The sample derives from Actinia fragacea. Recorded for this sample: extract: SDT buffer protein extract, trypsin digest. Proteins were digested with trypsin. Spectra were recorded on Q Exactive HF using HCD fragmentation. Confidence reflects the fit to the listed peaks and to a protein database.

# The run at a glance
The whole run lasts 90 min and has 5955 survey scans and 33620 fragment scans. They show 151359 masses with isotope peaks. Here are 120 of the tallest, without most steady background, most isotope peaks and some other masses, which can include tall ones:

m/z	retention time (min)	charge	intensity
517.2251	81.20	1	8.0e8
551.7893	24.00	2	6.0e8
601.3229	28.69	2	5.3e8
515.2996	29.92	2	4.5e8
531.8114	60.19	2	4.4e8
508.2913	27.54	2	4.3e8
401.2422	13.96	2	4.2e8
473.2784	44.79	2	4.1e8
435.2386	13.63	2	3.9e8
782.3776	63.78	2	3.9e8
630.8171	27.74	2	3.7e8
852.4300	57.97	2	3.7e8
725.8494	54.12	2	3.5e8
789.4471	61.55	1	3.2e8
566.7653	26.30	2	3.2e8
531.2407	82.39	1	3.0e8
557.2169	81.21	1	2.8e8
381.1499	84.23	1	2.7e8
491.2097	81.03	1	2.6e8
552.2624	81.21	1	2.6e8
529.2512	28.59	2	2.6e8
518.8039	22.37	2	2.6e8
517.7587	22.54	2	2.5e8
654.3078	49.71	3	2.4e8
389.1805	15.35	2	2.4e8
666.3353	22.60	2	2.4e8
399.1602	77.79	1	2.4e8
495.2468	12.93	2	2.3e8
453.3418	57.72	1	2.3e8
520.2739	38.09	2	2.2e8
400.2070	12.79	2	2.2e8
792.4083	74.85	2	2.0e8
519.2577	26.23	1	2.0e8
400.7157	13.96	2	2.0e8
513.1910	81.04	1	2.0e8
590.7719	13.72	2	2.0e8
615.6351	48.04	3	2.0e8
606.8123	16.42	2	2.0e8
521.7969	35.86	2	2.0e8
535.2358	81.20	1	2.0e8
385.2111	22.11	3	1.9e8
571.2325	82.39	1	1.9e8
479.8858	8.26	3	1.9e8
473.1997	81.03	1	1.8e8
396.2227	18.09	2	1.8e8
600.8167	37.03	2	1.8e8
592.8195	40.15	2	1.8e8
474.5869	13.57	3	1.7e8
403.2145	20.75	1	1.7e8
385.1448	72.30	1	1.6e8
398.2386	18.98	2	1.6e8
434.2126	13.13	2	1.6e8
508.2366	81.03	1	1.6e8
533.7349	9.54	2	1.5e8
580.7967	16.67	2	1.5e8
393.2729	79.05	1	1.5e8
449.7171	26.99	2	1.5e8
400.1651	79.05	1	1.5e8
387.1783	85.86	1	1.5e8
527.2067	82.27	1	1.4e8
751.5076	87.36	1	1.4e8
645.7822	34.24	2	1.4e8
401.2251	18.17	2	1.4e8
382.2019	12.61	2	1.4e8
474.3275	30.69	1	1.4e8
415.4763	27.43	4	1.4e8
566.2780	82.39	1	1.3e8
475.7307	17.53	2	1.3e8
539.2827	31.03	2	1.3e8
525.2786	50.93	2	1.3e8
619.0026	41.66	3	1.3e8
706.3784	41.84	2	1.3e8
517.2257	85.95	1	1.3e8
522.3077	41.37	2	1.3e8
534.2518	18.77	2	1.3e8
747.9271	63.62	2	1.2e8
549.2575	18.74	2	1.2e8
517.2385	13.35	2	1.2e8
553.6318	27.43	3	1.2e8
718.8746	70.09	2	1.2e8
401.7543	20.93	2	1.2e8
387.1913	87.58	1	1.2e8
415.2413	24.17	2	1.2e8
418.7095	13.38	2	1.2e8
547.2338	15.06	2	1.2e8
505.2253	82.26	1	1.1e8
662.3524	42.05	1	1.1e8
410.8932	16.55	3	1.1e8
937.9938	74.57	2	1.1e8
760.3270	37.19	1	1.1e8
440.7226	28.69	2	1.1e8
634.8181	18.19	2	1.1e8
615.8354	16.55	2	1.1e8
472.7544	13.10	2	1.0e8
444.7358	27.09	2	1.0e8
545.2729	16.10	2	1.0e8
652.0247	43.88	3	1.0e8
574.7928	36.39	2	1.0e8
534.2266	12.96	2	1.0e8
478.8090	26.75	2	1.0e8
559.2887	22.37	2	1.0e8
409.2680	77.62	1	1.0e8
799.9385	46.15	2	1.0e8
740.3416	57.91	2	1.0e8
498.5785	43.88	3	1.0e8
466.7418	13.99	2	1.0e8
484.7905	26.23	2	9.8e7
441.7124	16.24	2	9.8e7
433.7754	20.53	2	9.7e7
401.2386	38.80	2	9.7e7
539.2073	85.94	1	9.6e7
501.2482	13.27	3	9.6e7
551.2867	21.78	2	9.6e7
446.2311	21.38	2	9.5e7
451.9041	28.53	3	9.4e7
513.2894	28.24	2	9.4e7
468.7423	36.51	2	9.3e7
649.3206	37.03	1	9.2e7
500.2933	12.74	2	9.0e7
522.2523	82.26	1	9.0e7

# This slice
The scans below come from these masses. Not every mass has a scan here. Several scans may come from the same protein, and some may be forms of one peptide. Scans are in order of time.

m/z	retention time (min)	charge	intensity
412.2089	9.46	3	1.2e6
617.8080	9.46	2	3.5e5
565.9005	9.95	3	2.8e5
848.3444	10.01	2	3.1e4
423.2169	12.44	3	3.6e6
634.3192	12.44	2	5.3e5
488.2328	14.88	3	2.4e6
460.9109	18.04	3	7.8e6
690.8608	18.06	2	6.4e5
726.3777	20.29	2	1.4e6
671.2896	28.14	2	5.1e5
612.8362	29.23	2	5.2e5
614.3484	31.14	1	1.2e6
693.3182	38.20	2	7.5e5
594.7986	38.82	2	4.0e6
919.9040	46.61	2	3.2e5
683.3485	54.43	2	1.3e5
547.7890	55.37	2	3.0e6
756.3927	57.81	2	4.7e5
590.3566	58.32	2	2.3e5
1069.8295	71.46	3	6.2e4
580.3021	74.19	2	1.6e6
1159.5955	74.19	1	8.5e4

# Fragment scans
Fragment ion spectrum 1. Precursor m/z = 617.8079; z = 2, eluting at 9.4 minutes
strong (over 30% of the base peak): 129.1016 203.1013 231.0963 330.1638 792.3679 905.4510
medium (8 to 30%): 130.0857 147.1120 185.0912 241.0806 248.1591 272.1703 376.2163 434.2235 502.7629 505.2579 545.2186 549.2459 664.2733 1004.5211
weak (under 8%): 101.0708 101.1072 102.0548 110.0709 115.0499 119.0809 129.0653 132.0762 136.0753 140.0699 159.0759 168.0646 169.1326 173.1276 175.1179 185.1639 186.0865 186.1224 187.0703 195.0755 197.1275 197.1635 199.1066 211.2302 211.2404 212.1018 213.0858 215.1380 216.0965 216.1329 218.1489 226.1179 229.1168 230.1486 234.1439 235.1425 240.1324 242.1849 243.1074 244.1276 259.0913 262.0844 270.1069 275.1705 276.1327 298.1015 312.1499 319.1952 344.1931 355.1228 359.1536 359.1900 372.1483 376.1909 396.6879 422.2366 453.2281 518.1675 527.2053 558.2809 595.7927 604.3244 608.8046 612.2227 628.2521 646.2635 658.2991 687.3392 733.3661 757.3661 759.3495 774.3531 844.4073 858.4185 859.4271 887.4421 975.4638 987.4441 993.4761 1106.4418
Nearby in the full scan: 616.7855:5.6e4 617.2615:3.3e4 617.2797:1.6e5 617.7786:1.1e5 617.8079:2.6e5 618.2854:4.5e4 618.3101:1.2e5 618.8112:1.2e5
Best match: TEVIKDDGETK (very strong, 99%)
Protein: Microtubule-associated protein futsch-like isoform X1 (LOC116292168, A0A6P8HHH8, Actinia tenebrosa)
What each peak is:
* 101.1072 = immonium K
* 102.0548 = immonium E
* 129.1016 = y1-H2O
* 130.0857 = y1-NH3
* 147.1120 = y1
* 159.0759 = int(GE-CO)
* 187.0703 = int(GE)
* 203.1013 = a2
* 213.0858 = b2-H2O
* 216.1329 = int(KD-CO)
* 229.1168 = int(EV)
* 230.1486 = y2-H2O
* 231.0963 = b2
* 242.1849 = int(IK)
* 244.1276 = int(KD)
* 248.1591 = y2
* 312.1499 = b3-H2O
* 330.1638 = b3
* 359.1536 = int(KDD)
* 359.1900 = y3-H2O
* 396.6879 = y7^2
* 434.2235 = y4
* 453.2281 = y8^2
* 502.7629 = y9^2
* 549.2459 = y5
* 558.2809 = y10-H2O^2
* 608.8046 = precursor-H2O^2
* 646.2635 = y6-H2O
* 664.2733 = y6
* 774.3531 = y7-H2O
* 792.3679 = y7
* 858.4185 = b8
* 859.4271 = b8 iso1
* 887.4421 = y8-H2O
* 905.4510 = y8
* 1004.5211 = y9

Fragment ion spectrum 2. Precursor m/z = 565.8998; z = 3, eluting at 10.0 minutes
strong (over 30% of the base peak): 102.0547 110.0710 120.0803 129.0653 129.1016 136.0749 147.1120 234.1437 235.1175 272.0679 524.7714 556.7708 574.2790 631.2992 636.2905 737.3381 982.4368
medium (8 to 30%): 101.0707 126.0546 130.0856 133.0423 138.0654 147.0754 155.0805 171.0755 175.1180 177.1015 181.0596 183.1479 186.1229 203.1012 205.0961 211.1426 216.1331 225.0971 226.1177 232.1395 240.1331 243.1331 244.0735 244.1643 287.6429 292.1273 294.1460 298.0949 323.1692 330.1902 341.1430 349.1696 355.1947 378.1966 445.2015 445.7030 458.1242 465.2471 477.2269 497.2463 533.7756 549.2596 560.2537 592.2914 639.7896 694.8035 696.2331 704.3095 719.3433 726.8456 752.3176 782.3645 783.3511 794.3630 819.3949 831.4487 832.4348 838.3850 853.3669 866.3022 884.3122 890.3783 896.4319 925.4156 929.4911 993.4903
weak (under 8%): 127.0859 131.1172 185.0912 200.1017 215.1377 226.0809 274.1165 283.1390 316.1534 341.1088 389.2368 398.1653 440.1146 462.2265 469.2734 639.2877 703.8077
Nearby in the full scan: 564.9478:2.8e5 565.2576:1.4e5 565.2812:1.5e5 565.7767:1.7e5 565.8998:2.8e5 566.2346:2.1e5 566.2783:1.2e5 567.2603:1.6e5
Best match: EC(+57.02)EGTHSTYGPGADSK (very strong, 99%)
Protein: Sushi, von Willebrand factor type A, EGF and pentraxin domain-containing protein 1-like isoform X1 (LOC116286217, A0A6P8GYC5, Actinia tenebrosa)
What each peak is:
* 102.0547 = a1
* 110.0710 = immonium H
* 129.1016 = y1-H2O
* 130.0856 = y1-NH3
* 133.0423 = immonium C(cam)
* 136.0749 = immonium Y
* 147.1120 = y1
* 216.1331 = y2-H2O
* 226.1177 = int(PGA)
* 234.1437 = y2
* 272.0679 = b2-H2O
* 283.1390 = int(GPGA)
* 287.6429 = y6^2
* 316.1534 = y7^2
* 341.1430 = int(PGAD)
* 349.1696 = y3
* 477.2269 = y5
* 560.2537 = y11^2
* 574.2790 = y6
* 631.2992 = y7
* 639.2877 = y13^2
* 639.7896 = y13^2 iso1
* 694.8035 = y14-H2O^2
* 696.2331 = b6-H2O
* 703.8077 = y14^2
* 704.3095 = y14^2 iso1
* 794.3630 = y8
* 884.3122 = b8-H2O
* 982.4368 = y10

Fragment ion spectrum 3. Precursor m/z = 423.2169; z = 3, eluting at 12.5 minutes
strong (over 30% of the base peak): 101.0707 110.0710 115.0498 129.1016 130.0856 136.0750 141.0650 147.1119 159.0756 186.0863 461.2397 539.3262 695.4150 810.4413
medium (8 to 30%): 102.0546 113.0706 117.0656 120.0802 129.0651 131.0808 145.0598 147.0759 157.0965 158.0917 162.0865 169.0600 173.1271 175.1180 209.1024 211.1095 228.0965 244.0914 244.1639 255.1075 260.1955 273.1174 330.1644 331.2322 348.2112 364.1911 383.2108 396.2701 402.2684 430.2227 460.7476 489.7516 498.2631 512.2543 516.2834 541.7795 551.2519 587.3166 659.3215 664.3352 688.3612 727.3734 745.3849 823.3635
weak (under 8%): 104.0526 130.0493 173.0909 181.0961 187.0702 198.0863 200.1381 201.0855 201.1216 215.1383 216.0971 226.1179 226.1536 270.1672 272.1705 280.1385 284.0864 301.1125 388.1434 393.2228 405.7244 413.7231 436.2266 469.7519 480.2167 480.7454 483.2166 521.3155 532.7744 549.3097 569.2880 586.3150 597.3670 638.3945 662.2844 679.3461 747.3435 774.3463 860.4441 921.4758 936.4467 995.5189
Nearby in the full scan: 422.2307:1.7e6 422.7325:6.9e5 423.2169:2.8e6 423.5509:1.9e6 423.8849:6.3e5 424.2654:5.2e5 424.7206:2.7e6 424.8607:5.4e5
Best match: GGASGQDGVHAALK (very strong, 99%)
Protein: Transgelin (LOC116290234, A0A6P8HBT5, Actinia tenebrosa)
What each peak is:
* 101.0707 = immonium Q
* 110.0710 = immonium H
* 115.0498 = b2
* 117.0656 = int(SG-CO)
* 129.0651 = int(GA)
* 129.1016 = y1-H2O
* 130.0856 = y1-NH3
* 131.0808 = int(AS-CO)
* 141.0650 = int(AS-H2O)
* 145.0598 = int(SG)
* 147.1119 = y1
* 157.0965 = int(GV)
* 158.0917 = a3
* 159.0756 = int(AS)
* 186.0863 = b3
* 198.0863 = int(GAS-H2O)
* 209.1024 = int(HA)
* 216.0971 = int(GAS)
* 244.0914 = int(QD)
* 255.1075 = b4-H2O
* 260.1955 = y2
* 270.1672 = y5^2
* 273.1174 = b4
* 280.1385 = int(HAA)
* 301.1125 = int(GQD)
* 331.2322 = y3
* 348.2112 = y7^2
* 388.1434 = int(SGQD)
* 393.2228 = int(HAAL)
* 402.2684 = y4
* 405.7244 = y8^2
* 460.7476 = y9-H2O^2
* 461.2397 = y9-NH3^2
* 469.7519 = y9^2
* 489.7516 = y10-NH3^2
* 498.2631 = y10^2
* 532.7744 = y11-H2O^2
* 539.3262 = y5
* 541.7795 = y11^2
* 638.3945 = y6
* 695.4150 = y7
* 810.4413 = y8
* 921.4758 = y9-NH3
* 995.5189 = y10

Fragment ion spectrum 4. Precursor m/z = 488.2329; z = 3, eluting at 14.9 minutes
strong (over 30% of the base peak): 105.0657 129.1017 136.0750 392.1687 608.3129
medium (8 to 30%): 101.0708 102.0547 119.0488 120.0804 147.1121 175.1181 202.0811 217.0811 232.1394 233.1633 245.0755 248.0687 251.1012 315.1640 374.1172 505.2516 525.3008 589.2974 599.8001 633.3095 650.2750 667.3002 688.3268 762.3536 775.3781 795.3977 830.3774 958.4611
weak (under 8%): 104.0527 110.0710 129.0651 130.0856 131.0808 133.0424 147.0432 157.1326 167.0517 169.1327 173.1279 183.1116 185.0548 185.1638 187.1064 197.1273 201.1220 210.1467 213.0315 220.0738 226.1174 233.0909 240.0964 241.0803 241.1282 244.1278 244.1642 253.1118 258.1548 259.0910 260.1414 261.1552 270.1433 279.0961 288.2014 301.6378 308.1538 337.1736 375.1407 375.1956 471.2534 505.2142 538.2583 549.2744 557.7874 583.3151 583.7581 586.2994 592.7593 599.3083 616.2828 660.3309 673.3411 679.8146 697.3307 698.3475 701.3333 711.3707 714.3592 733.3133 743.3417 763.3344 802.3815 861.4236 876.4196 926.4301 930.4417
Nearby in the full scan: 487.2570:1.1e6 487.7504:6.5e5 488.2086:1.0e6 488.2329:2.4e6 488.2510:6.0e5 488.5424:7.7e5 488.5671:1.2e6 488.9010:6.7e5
Best match: QMARN(+0.98)VEIEDEK (very weak, 30%); or Q(+0.98)MARNVEIEDEK (very weak, 5%)
Protein: Microtubule-associated protein futsch-like isoform X1 (LOC116292168, A0A6P8HHH8, Actinia tenebrosa), if the peptide is right
What each peak is, taking the likeliest candidate:
* 101.0708 = a1
* 102.0547 = immonium E
* 104.0527 = immonium M
* 129.1017 = y1-H2O
* 130.0856 = y1-NH3
* 147.1121 = y1
* 244.1278 = b4^2
* 301.6378 = b5^2
* 308.1538 = y5-H2O^2
* 616.2828 = y5-NH3
* 633.3095 = y5
* 650.2750 = b11-NH3^2
* 673.3411 = a6
* 701.3333 = b6
* 762.3536 = y6
* 802.3815 = a7
* 830.3774 = b7
* 861.4236 = y7
* 926.4301 = b8-NH3

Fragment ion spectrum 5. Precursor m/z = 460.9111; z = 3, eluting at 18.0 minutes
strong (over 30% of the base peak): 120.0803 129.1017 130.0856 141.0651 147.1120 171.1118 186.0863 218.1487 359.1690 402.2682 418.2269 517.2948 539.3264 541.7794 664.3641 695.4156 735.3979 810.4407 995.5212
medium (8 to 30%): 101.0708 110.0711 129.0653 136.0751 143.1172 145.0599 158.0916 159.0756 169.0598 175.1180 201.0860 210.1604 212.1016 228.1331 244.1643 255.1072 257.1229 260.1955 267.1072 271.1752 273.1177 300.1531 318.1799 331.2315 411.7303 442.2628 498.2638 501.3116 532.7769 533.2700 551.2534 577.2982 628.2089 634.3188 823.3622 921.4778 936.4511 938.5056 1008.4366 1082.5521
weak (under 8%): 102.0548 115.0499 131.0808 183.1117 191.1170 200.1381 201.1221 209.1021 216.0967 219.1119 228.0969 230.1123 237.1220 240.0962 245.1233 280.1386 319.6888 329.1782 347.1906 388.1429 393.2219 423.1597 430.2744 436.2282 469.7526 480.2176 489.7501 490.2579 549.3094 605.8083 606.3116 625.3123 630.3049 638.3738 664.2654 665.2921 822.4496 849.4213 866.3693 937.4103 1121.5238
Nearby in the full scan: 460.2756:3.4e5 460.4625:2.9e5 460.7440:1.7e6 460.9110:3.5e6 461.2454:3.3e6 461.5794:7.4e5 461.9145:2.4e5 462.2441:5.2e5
Compared with scan 3, the neutral mass is about 113.08 Da heavier. The peaks in common include scan 3's y4, y5, y7, y8, y9^2, y10, y10^2 and y11^2. Moved by the same mass: that scan's b2 to 228.1331 (b3 here).
Best match: LGGASGQDGVHAALK (very strong, 99%)
Protein: Transgelin (LOC116290234, A0A6P8HBT5, Actinia tenebrosa)
What each peak is:
* 101.0708 = immonium Q
* 110.0711 = immonium H
* 129.1017 = y1-H2O
* 130.0856 = y1-NH3
* 143.1172 = a2
* 147.1120 = y1
* 171.1118 = b2
* 186.0863 = int(GGA)
* 200.1381 = a3
* 216.0967 = int(GAS)
* 228.1331 = b3
* 255.1072 = int(SGQ-H2O)
* 260.1955 = y2
* 273.1177 = int(SGQ)
* 280.1386 = int(HAA)
* 331.2315 = y3
* 388.1429 = int(SGQD)
* 393.2219 = int(HAAL)
* 402.2682 = y4
* 469.7526 = y9^2
* 489.7501 = y10-NH3^2
* 498.2638 = y10^2
* 532.7769 = y11-H2O^2
* 533.2700 = y11-NH3^2
* 539.3264 = y5
* 541.7794 = y11^2
* 577.2982 = y12^2
* 605.8083 = y13^2
* 606.3116 = y13^2 iso1
* 625.3123 = y14-H2O^2
* 634.3188 = y14^2
* 695.4156 = y7
* 810.4407 = y8
* 921.4778 = y9-NH3
* 938.5056 = y9
* 995.5212 = y10
* 1082.5521 = y11
* 1121.5238 = b13

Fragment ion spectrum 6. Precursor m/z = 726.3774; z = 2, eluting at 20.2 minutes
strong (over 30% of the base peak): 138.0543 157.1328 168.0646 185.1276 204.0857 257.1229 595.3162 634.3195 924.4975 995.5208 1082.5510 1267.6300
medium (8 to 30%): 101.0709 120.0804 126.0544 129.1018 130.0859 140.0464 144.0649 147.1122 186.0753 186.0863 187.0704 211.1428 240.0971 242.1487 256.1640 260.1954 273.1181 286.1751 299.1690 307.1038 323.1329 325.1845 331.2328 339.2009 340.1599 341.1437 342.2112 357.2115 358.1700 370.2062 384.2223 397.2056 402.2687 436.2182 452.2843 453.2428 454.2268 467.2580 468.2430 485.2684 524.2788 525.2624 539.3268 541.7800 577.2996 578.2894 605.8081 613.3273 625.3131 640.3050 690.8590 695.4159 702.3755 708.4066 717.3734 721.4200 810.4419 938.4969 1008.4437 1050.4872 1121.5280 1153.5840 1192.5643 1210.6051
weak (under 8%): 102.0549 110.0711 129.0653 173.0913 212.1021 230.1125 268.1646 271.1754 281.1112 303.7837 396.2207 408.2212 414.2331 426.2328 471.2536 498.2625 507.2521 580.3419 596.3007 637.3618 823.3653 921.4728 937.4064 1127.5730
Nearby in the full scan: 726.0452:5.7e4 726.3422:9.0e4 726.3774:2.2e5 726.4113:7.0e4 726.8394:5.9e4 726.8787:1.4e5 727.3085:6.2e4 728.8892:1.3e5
Relative to scan 5, the neutral mass is about 71.03 Da heavier. The peaks in common include scan 5's y9, y10, y10^2, y11, y11^2, y12^2, y13^2 and y14^2. Moved by the same mass: that scan's b3 to 299.1690 (b4 here), b13 to 1192.5643 (b14 here).
Best match: ALGGASGQDGVHAALK (strong, 90%)
Protein: Transgelin (LOC116290234, A0A6P8HBT5, Actinia tenebrosa)
What each peak is:
* 101.0709 = immonium Q
* 110.0711 = immonium H
* 129.1018 = y1-H2O
* 130.0859 = y1-NH3
* 147.1122 = y1
* 157.1328 = a2
* 185.1276 = b2
* 186.0863 = int(GGA)
* 242.1487 = b3
* 256.1640 = int(AAL)
* 260.1954 = y2
* 271.1754 = a4
* 273.1181 = int(SGQ)
* 299.1690 = b4
* 331.2328 = y3
* 342.2112 = a5
* 370.2062 = b5
* 402.2687 = y4
* 498.2625 = y10^2
* 539.3268 = y5
* 541.7800 = y11^2
* 577.2996 = y12^2
* 605.8081 = y13^2
* 625.3131 = y14-H2O^2
* 634.3195 = y14^2
* 690.8590 = y15^2
* 695.4159 = y7
* 717.3734 = precursor-H2O^2
* 810.4419 = y8
* 921.4728 = y9-NH3
* 938.4969 = y9
* 995.5208 = y10
* 1050.4872 = b12
* 1082.5510 = y11
* 1121.5280 = b13
* 1153.5840 = y12
* 1192.5643 = b14
* 1210.6051 = y13
* 1267.6300 = y14

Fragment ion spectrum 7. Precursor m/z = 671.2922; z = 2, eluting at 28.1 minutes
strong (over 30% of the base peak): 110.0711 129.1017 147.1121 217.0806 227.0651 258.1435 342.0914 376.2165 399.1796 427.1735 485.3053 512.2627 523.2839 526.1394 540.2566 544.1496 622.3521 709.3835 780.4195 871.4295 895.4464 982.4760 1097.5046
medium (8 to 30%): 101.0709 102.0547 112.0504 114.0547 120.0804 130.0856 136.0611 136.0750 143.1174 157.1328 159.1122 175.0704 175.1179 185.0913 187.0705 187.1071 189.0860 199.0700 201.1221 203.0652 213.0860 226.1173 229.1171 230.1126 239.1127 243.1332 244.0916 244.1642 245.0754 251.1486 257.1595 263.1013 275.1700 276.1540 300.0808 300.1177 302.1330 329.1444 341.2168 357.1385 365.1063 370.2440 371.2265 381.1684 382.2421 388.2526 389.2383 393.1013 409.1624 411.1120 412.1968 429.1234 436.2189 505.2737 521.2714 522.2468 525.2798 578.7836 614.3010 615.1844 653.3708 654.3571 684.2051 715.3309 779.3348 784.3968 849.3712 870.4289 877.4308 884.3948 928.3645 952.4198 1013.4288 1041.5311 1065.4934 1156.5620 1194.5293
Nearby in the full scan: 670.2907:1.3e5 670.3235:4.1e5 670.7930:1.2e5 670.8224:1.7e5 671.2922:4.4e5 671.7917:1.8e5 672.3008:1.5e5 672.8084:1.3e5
Best match: no reliable match

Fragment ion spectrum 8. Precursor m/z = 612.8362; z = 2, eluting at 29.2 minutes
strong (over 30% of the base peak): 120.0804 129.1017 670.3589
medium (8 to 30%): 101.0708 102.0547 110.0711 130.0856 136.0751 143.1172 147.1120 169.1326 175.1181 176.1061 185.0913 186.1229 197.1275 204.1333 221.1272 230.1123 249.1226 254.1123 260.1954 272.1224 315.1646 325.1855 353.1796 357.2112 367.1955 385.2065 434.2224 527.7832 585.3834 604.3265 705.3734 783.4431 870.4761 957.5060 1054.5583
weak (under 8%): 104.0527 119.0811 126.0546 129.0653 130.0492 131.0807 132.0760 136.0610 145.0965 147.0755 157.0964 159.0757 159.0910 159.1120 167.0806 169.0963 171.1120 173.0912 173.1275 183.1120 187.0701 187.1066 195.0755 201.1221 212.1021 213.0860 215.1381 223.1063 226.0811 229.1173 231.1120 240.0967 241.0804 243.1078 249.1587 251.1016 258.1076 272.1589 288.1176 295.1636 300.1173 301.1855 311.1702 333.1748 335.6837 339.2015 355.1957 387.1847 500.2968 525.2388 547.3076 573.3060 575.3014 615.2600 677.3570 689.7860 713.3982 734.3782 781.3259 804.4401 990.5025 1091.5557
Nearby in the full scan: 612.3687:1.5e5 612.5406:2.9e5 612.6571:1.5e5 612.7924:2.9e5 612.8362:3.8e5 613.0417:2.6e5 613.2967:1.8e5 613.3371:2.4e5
Best match: GIPSSLPAQAQR (very strong, 99%)
Protein: N(G),N(G)-dimethylarginine dimethylaminohydrolase 1-like (LOC116297031, A0A6P8I8P1, Actinia tenebrosa)
What each peak is:
* 101.0708 = immonium Q
* 143.1172 = a2
* 171.1120 = b2
* 175.1181 = y1
* 254.1123 = int(PSS-H2O)
* 272.1224 = int(PSS)
* 335.6837 = y6^2
* 355.1957 = b4
* 385.2065 = int(IPSS)
* 527.7832 = y10^2
* 573.3060 = y5
* 604.3265 = precursor-NH3^2
* 670.3589 = y6
* 783.4431 = y7
* 870.4761 = y8
* 957.5060 = y9
* 1054.5583 = y10

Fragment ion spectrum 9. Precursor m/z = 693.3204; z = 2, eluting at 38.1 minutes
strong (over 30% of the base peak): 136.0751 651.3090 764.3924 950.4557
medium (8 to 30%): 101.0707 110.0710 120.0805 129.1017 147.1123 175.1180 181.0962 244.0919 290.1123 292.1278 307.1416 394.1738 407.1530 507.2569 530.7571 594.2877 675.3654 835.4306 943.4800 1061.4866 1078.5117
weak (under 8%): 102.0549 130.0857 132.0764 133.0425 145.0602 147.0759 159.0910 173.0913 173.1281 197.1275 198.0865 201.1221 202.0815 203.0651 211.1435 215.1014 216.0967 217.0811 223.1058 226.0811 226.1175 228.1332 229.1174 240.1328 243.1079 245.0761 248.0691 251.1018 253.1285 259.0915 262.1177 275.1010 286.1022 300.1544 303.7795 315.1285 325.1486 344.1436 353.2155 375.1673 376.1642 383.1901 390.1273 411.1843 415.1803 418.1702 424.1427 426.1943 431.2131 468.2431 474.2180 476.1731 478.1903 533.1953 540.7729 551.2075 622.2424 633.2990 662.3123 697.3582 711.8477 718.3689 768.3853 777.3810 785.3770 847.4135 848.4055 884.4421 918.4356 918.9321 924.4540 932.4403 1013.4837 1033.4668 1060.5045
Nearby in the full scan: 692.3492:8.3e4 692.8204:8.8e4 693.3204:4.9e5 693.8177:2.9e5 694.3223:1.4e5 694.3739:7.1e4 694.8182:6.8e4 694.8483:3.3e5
Best match: GSYQDAIGSLSC(+57.02)K (very strong, 99%)
Protein: Sushi, von Willebrand factor type A, EGF and pentraxin domain-containing protein 1-like isoform X1 (LOC116286217, A0A6P8GYC5, Actinia tenebrosa)
What each peak is:
* 101.0707 = immonium Q
* 129.1017 = y1-H2O
* 130.0857 = y1-NH3
* 133.0425 = immonium C(cam)
* 136.0751 = immonium Y
* 145.0602 = b2
* 147.1123 = y1
* 173.1281 = int(SL-CO)
* 201.1221 = int(SL)
* 216.0967 = int(QD-CO)
* 223.1058 = int(SY-CO)
* 244.0919 = int(QD)
* 248.0691 = int(SC(+57.02))
* 251.1018 = int(SY)
* 290.1123 = b3-H2O
* 292.1278 = int(YQ)
* 300.1544 = int(DAI)
* 307.1416 = y2
* 315.1285 = int(QDA)
* 376.1642 = y3-H2O
* 394.1738 = y3
* 407.1530 = int(YQD)
* 418.1702 = b4-H2O
* 478.1903 = int(YQDA)
* 507.2569 = y4
* 530.7571 = y10-H2O^2
* 533.1953 = b5-H2O
* 551.2075 = b5
* 594.2877 = y5
* 622.2424 = b6
* 633.2990 = y6-H2O
* 651.3090 = y6
* 764.3924 = y7
* 835.4306 = y8
* 932.4403 = y9-H2O
* 950.4557 = y9
* 1060.5045 = y10-H2O
* 1061.4866 = b11-H2O
* 1078.5117 = y10

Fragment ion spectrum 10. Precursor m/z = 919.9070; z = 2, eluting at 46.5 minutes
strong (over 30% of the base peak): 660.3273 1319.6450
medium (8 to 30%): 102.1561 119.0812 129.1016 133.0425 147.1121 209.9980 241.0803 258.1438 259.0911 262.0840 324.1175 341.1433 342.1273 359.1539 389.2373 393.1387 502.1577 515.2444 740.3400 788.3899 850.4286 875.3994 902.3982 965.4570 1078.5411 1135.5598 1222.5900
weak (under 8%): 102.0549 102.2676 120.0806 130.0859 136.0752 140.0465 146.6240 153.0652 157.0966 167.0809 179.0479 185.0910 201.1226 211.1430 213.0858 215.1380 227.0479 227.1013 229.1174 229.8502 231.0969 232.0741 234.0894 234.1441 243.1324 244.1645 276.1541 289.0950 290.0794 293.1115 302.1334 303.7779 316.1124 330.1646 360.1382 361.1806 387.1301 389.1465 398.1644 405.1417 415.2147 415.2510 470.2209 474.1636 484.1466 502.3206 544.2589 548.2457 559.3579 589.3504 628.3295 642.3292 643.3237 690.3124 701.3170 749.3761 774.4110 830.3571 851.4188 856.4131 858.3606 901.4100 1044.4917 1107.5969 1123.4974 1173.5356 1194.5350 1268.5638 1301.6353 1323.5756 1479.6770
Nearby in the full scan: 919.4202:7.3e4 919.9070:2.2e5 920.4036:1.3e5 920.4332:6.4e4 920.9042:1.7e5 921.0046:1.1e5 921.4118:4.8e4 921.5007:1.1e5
Best match: EETC(+57.02)PSGLDTC(+57.02)SLLEK (very strong, 99%)
Protein: Uncharacterized protein LOC116307022 (LOC116307022, A0A6P8J0N4, Actinia tenebrosa)
What each peak is:
* 102.0549 = a1
* 129.1016 = y1-H2O
* 130.0859 = y1-NH3
* 133.0425 = immonium C(cam)
* 147.1121 = y1
* 157.0966 = int(PS-CO)
* 167.0809 = int(PS-H2O)
* 185.0910 = int(PS)
* 201.1226 = int(SL)
* 215.1380 = int(LE-CO)
* 229.1174 = int(LD)
* 231.0969 = a2
* 234.0894 = int(TC(+57.02)-CO)
* 241.0803 = b2-H2O
* 243.1324 = int(LE)
* 258.1438 = y2-H2O
* 259.0911 = b2
* 262.0840 = int(TC(+57.02))
* 276.1541 = y2
* 330.1646 = int(LDT)
* 342.1273 = b3-H2O
* 360.1382 = b3
* 389.2373 = y3
* 470.2209 = int(PSGLD)
* 502.1577 = b4-H2O
* 502.3206 = y4
* 589.3504 = y5
* 660.3273 = y12^2
* 740.3400 = y13^2
* 749.3761 = y6
* 850.4286 = y7
* 965.4570 = y8
* 1078.5411 = y9
* 1135.5598 = y10
* 1222.5900 = y11
* 1301.6353 = y12-H2O
* 1319.6450 = y12
* 1479.6770 = y13

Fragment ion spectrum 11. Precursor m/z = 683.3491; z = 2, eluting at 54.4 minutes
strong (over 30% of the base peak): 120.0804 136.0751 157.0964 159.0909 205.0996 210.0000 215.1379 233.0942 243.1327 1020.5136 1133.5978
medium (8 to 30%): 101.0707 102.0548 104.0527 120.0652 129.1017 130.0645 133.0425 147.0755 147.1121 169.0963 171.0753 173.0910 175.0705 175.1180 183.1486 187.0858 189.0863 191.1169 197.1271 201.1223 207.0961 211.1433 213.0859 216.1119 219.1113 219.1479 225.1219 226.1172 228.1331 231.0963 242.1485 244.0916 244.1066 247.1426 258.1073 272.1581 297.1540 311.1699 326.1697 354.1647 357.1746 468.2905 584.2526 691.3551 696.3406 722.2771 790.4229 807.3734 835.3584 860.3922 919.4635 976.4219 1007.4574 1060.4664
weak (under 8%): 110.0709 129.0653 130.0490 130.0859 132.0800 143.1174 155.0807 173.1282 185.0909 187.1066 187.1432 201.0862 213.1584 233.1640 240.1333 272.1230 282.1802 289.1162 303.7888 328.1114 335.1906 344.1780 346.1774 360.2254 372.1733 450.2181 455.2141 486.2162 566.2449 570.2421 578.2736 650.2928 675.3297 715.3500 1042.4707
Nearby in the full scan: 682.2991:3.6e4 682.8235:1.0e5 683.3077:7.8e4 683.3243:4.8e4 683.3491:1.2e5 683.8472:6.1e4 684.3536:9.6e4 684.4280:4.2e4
Best match: TMLTEVLQDSTK (very strong, 99%)
Protein: Myosin-11-like (LOC116299335, A0A6P8IDX2, Actinia tenebrosa)
What each peak is:
* 101.0707 = immonium Q
* 102.0548 = immonium E
* 104.0527 = immonium M
* 129.1017 = y1-H2O
* 130.0859 = y1-NH3
* 147.1121 = y1
* 205.0996 = a2
* 233.0942 = b2
* 335.1906 = y3
* 346.1774 = b3
* 450.2181 = y4
* 578.2736 = y5
* 675.3297 = b6
* 691.3551 = y6
* 790.4229 = y7
* 919.4635 = y8
* 1020.5136 = y9
* 1133.5978 = y10

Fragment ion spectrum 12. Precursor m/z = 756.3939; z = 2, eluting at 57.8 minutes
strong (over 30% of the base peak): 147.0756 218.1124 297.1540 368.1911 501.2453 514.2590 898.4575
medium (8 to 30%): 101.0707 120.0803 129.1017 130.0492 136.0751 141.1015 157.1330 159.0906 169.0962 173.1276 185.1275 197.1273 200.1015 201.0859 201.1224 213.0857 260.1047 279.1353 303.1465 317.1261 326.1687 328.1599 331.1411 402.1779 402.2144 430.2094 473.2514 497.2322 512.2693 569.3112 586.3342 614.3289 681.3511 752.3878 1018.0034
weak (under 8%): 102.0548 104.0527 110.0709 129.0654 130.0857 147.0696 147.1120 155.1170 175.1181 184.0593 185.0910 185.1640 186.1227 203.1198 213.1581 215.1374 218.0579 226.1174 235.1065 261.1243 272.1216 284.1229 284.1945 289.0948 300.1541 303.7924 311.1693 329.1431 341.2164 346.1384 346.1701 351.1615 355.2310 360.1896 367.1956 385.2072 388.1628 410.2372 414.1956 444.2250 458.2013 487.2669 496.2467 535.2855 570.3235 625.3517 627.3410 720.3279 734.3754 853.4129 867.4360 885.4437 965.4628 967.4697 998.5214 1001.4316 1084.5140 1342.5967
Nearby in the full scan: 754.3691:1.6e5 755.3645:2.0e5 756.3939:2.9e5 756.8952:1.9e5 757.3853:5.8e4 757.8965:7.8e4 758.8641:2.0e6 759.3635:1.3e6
Best match: AIVC(+57.02)GIPSSLPAQAQ (very strong, 99%)
Protein: N(G),N(G)-dimethylarginine dimethylaminohydrolase 1-like (LOC116297031, A0A6P8I8P1, Actinia tenebrosa)
What each peak is:
* 101.0707 = immonium Q
* 129.0654 = y1-H2O
* 130.0492 = y1-NH3
* 147.0756 = y1
* 157.1330 = a2
* 185.1275 = b2
* 200.1015 = y2-H2O
* 201.0859 = y2-NH3
* 218.1124 = y2
* 272.1216 = int(PSS)
* 284.1945 = b3
* 297.1540 = int(PAQ)
* 317.1261 = int(VC(+57.02)G)
* 328.1599 = y3-H2O
* 329.1431 = y3-NH3
* 331.1411 = int(C(+57.02)GI)
* 346.1701 = y3
* 368.1911 = int(PAQA)
* 385.2072 = int(IPSS)
* 410.2372 = int(LPAQ)
* 430.2094 = int(IVC(+57.02)G)
* 444.2250 = b4
* 473.2514 = a5
* 497.2322 = y5-NH3
* 501.2453 = b5
* 514.2590 = y5
* 586.3342 = a6
* 614.3289 = b6
* 627.3410 = y6
* 867.4360 = b9-H2O
* 885.4437 = b9
* 898.4575 = y9
* 998.5214 = b10

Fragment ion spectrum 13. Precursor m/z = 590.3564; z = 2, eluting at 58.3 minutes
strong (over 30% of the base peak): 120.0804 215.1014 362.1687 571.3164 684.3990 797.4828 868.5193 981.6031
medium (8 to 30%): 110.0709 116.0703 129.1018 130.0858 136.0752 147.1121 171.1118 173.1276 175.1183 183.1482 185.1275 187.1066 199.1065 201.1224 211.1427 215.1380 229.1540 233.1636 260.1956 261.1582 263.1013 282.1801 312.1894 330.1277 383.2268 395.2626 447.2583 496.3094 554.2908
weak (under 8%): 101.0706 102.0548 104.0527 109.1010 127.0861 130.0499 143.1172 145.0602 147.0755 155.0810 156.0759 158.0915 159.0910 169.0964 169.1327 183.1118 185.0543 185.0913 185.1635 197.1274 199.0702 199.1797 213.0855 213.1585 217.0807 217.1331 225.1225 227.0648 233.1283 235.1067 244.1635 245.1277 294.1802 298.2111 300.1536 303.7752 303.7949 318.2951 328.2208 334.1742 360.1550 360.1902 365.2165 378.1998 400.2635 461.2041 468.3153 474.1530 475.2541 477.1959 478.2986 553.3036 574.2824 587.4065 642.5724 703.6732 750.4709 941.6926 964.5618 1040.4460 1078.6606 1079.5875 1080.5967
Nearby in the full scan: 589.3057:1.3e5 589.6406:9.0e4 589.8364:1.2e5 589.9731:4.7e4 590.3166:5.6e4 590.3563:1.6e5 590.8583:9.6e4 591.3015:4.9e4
Best match: TPLALIPLGER (very strong, 99%)
Protein: Condensin-2 complex subunit H2 (LOC116306911, A0A6P8J0B5, Actinia tenebrosa)
What each peak is:
* 102.0548 = immonium E
* 158.0915 = y1-NH3
* 171.1118 = a2
* 175.1183 = y1
* 199.1065 = b2
* 282.1801 = int(PLA)
* 294.1802 = b3-H2O
* 298.2111 = int(LAL)
* 300.1536 = int(LGE)
* 312.1894 = b3
* 365.2165 = b4-H2O
* 383.2268 = b4
* 395.2626 = int(PLAL)
* 468.3153 = a5
* 478.2986 = b5-H2O
* 496.3094 = b5
* 553.3036 = y5-H2O
* 554.2908 = y5-NH3
* 571.3164 = y5
* 684.3990 = y6
* 797.4828 = y7
* 868.5193 = y8
* 981.6031 = y9
* 1078.6606 = y10

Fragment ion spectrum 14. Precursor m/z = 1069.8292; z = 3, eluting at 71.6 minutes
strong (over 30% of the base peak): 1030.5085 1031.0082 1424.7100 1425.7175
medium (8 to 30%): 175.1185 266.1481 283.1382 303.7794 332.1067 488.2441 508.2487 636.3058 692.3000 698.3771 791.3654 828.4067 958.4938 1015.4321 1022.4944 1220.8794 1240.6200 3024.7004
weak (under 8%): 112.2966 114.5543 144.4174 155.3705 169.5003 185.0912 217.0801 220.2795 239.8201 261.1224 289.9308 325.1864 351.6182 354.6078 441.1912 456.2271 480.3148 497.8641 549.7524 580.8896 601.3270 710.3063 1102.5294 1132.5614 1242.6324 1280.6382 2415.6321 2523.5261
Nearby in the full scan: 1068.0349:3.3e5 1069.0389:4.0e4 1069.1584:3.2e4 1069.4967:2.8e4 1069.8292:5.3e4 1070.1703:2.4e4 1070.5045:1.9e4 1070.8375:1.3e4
Best match: TDDIDPLNMMPPAN(+0.98)QQPSPGQPYPLPTDR via the M+1 peak (very weak, 35%); or TDDIDPLNMMPPANQQPSPGQPYPLPTDR via the M+2 peak (very weak, 25%); or TDDIDPLNMMPPANQQ(+0.98)PSPGQPYPLPTDR via the M+1 peak (very weak, 10%); or TDDIDPLNMMPPANQ(+0.98)QPSPGQPYPLPTDR via the M+1 peak (very weak, 10%)
Protein: Holocytochrome c-type synthase (LOC116294849, A0A6P8HT30, Actinia tenebrosa)
What each peak is, taking the likeliest candidate:
* 175.1185 = y1
* 217.0801 = b2
* 266.1481 = int(PPA)
* 283.1382 = int(PGQ)
* 325.1864 = int(PLN)
* 332.1067 = b3
* 456.2271 = int(PLNM)
* 488.2441 = y4
* 601.3270 = y5
* 698.3771 = y6
* 958.4938 = y8
* 1015.4321 = b9
* 1022.4944 = y19-NH3^2
* 1031.0082 = y19^2
* 1240.6200 = y11
* 1424.7100 = y13
* 1425.7175 = y13 iso1

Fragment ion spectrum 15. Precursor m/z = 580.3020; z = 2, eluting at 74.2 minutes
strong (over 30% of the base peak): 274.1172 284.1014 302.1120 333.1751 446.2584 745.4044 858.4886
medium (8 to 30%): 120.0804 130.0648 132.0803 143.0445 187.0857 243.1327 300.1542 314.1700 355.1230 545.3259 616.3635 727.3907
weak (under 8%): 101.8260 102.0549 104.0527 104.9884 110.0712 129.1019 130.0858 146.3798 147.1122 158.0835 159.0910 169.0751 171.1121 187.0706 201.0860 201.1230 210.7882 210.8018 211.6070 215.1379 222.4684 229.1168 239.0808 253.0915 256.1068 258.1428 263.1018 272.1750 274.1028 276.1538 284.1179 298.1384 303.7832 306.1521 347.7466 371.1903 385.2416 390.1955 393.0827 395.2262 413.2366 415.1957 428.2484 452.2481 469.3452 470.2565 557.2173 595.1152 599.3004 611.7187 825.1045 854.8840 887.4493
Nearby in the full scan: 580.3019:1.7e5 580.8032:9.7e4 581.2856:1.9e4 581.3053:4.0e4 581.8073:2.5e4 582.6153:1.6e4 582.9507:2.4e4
Best match: DWIEAVLGEK (very strong, 99%)
Protein: Transgelin (LOC116290234, A0A6P8HBT5, Actinia tenebrosa)
What each peak is:
* 102.0549 = immonium E
* 129.1019 = y1-H2O
* 130.0858 = y1-NH3
* 147.1122 = y1
* 159.0910 = immonium W
* 171.1121 = int(AV)
* 187.0706 = int(GE)
* 201.0860 = int(EA)
* 215.1379 = int(IE-CO)
* 243.1327 = int(IE)
* 258.1428 = y2-H2O
* 274.1172 = a2
* 276.1538 = y2
* 284.1014 = b2-H2O
* 300.1542 = int(EAV)
* 302.1120 = b2
* 314.1700 = int(IEA)
* 333.1751 = y3
* 413.2366 = int(IEAV)
* 415.1957 = b3
* 428.2484 = y4-H2O
* 446.2584 = y4
* 545.3259 = y5
* 616.3635 = y6
* 727.3907 = y7-H2O
* 745.4044 = y7
* 858.4886 = y8

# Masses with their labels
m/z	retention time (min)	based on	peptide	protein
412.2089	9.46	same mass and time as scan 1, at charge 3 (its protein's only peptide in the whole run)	TEVIKDDGETK	Microtubule-associated protein futsch-like isoform X1 (A0A6P8HHH8) (rests on one peptide)
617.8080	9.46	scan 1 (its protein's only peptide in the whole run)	TEVIKDDGETK	Microtubule-associated protein futsch-like isoform X1 (A0A6P8HHH8) (rests on one peptide)
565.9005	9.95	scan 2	EC(+57.02)EGTHSTYGPGADSK	Sushi, von Willebrand factor type A, EGF and pentraxin domain-containing protein 1-like isoform X1 (A0A6P8GYC5)
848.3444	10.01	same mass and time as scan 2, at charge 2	EC(+57.02)EGTHSTYGPGADSK	Sushi, von Willebrand factor type A, EGF and pentraxin domain-containing protein 1-like isoform X1 (A0A6P8GYC5)
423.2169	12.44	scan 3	GGASGQDGVHAALK	Transgelin (A0A6P8HBT5)
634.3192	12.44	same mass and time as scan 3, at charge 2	GGASGQDGVHAALK	Transgelin (A0A6P8HBT5)
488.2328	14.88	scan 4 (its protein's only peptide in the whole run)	QMARN(+0.98)VEIEDEK (only a guess)	Microtubule-associated protein futsch-like isoform X1 (A0A6P8HHH8), if the peptide is right (rests on one peptide)
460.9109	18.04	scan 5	LGGASGQDGVHAALK	Transgelin (A0A6P8HBT5)
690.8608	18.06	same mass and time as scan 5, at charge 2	LGGASGQDGVHAALK	Transgelin (A0A6P8HBT5)
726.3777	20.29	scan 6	ALGGASGQDGVHAALK	Transgelin (A0A6P8HBT5)
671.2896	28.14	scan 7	not assigned	-
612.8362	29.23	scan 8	GIPSSLPAQAQR	N(G),N(G)-dimethylarginine dimethylaminohydrolase 1-like (A0A6P8I8P1)
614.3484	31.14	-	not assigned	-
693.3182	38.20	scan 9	GSYQDAIGSLSC(+57.02)K	Sushi, von Willebrand factor type A, EGF and pentraxin domain-containing protein 1-like isoform X1 (A0A6P8GYC5)
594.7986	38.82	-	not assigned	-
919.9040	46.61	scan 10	EETC(+57.02)PSGLDTC(+57.02)SLLEK	Uncharacterized protein LOC116307022 (A0A6P8J0N4)
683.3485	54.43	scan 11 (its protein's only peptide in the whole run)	TMLTEVLQDSTK	Myosin-11-like (A0A6P8IDX2) (rests on one peptide)
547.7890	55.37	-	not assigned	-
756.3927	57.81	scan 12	AIVC(+57.02)GIPSSLPAQAQ	N(G),N(G)-dimethylarginine dimethylaminohydrolase 1-like (A0A6P8I8P1)
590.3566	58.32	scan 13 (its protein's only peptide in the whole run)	TPLALIPLGER	Condensin-2 complex subunit H2 (A0A6P8J0B5) (rests on one peptide)
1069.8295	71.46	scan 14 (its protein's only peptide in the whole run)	TDDIDPLNMMPPAN(+0.98)QQPSPGQPYPLPTDR via the M+1 peak (uncertain)	Holocytochrome c-type synthase (A0A6P8HT30) (rests on one peptide)
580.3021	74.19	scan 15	DWIEAVLGEK	Transgelin (A0A6P8HBT5)
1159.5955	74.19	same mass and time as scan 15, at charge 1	DWIEAVLGEK	Transgelin (A0A6P8HBT5)

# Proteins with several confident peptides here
- Scans 2 and 9: 2 peptides of Sushi, von Willebrand factor type A, EGF and pentraxin domain-containing protein 1-like isoform X1 (LOC116286217, A0A6P8GYC5, Actinia tenebrosa). These scans cover residues 1093-1121 of its 2761 residues.
- Scans 3, 5, 6 and 15: 4 peptides of Transgelin (LOC116290234, A0A6P8HBT5, Actinia tenebrosa). These scans cover residues 32-57 of its 195 residues.
- Scans 8 and 12: 2 peptides of N(G),N(G)-dimethylarginine dimethylaminohydrolase 1-like (LOC116297031, A0A6P8I8P1, Actinia tenebrosa). These scans cover residues 10-25 of its 267 residues.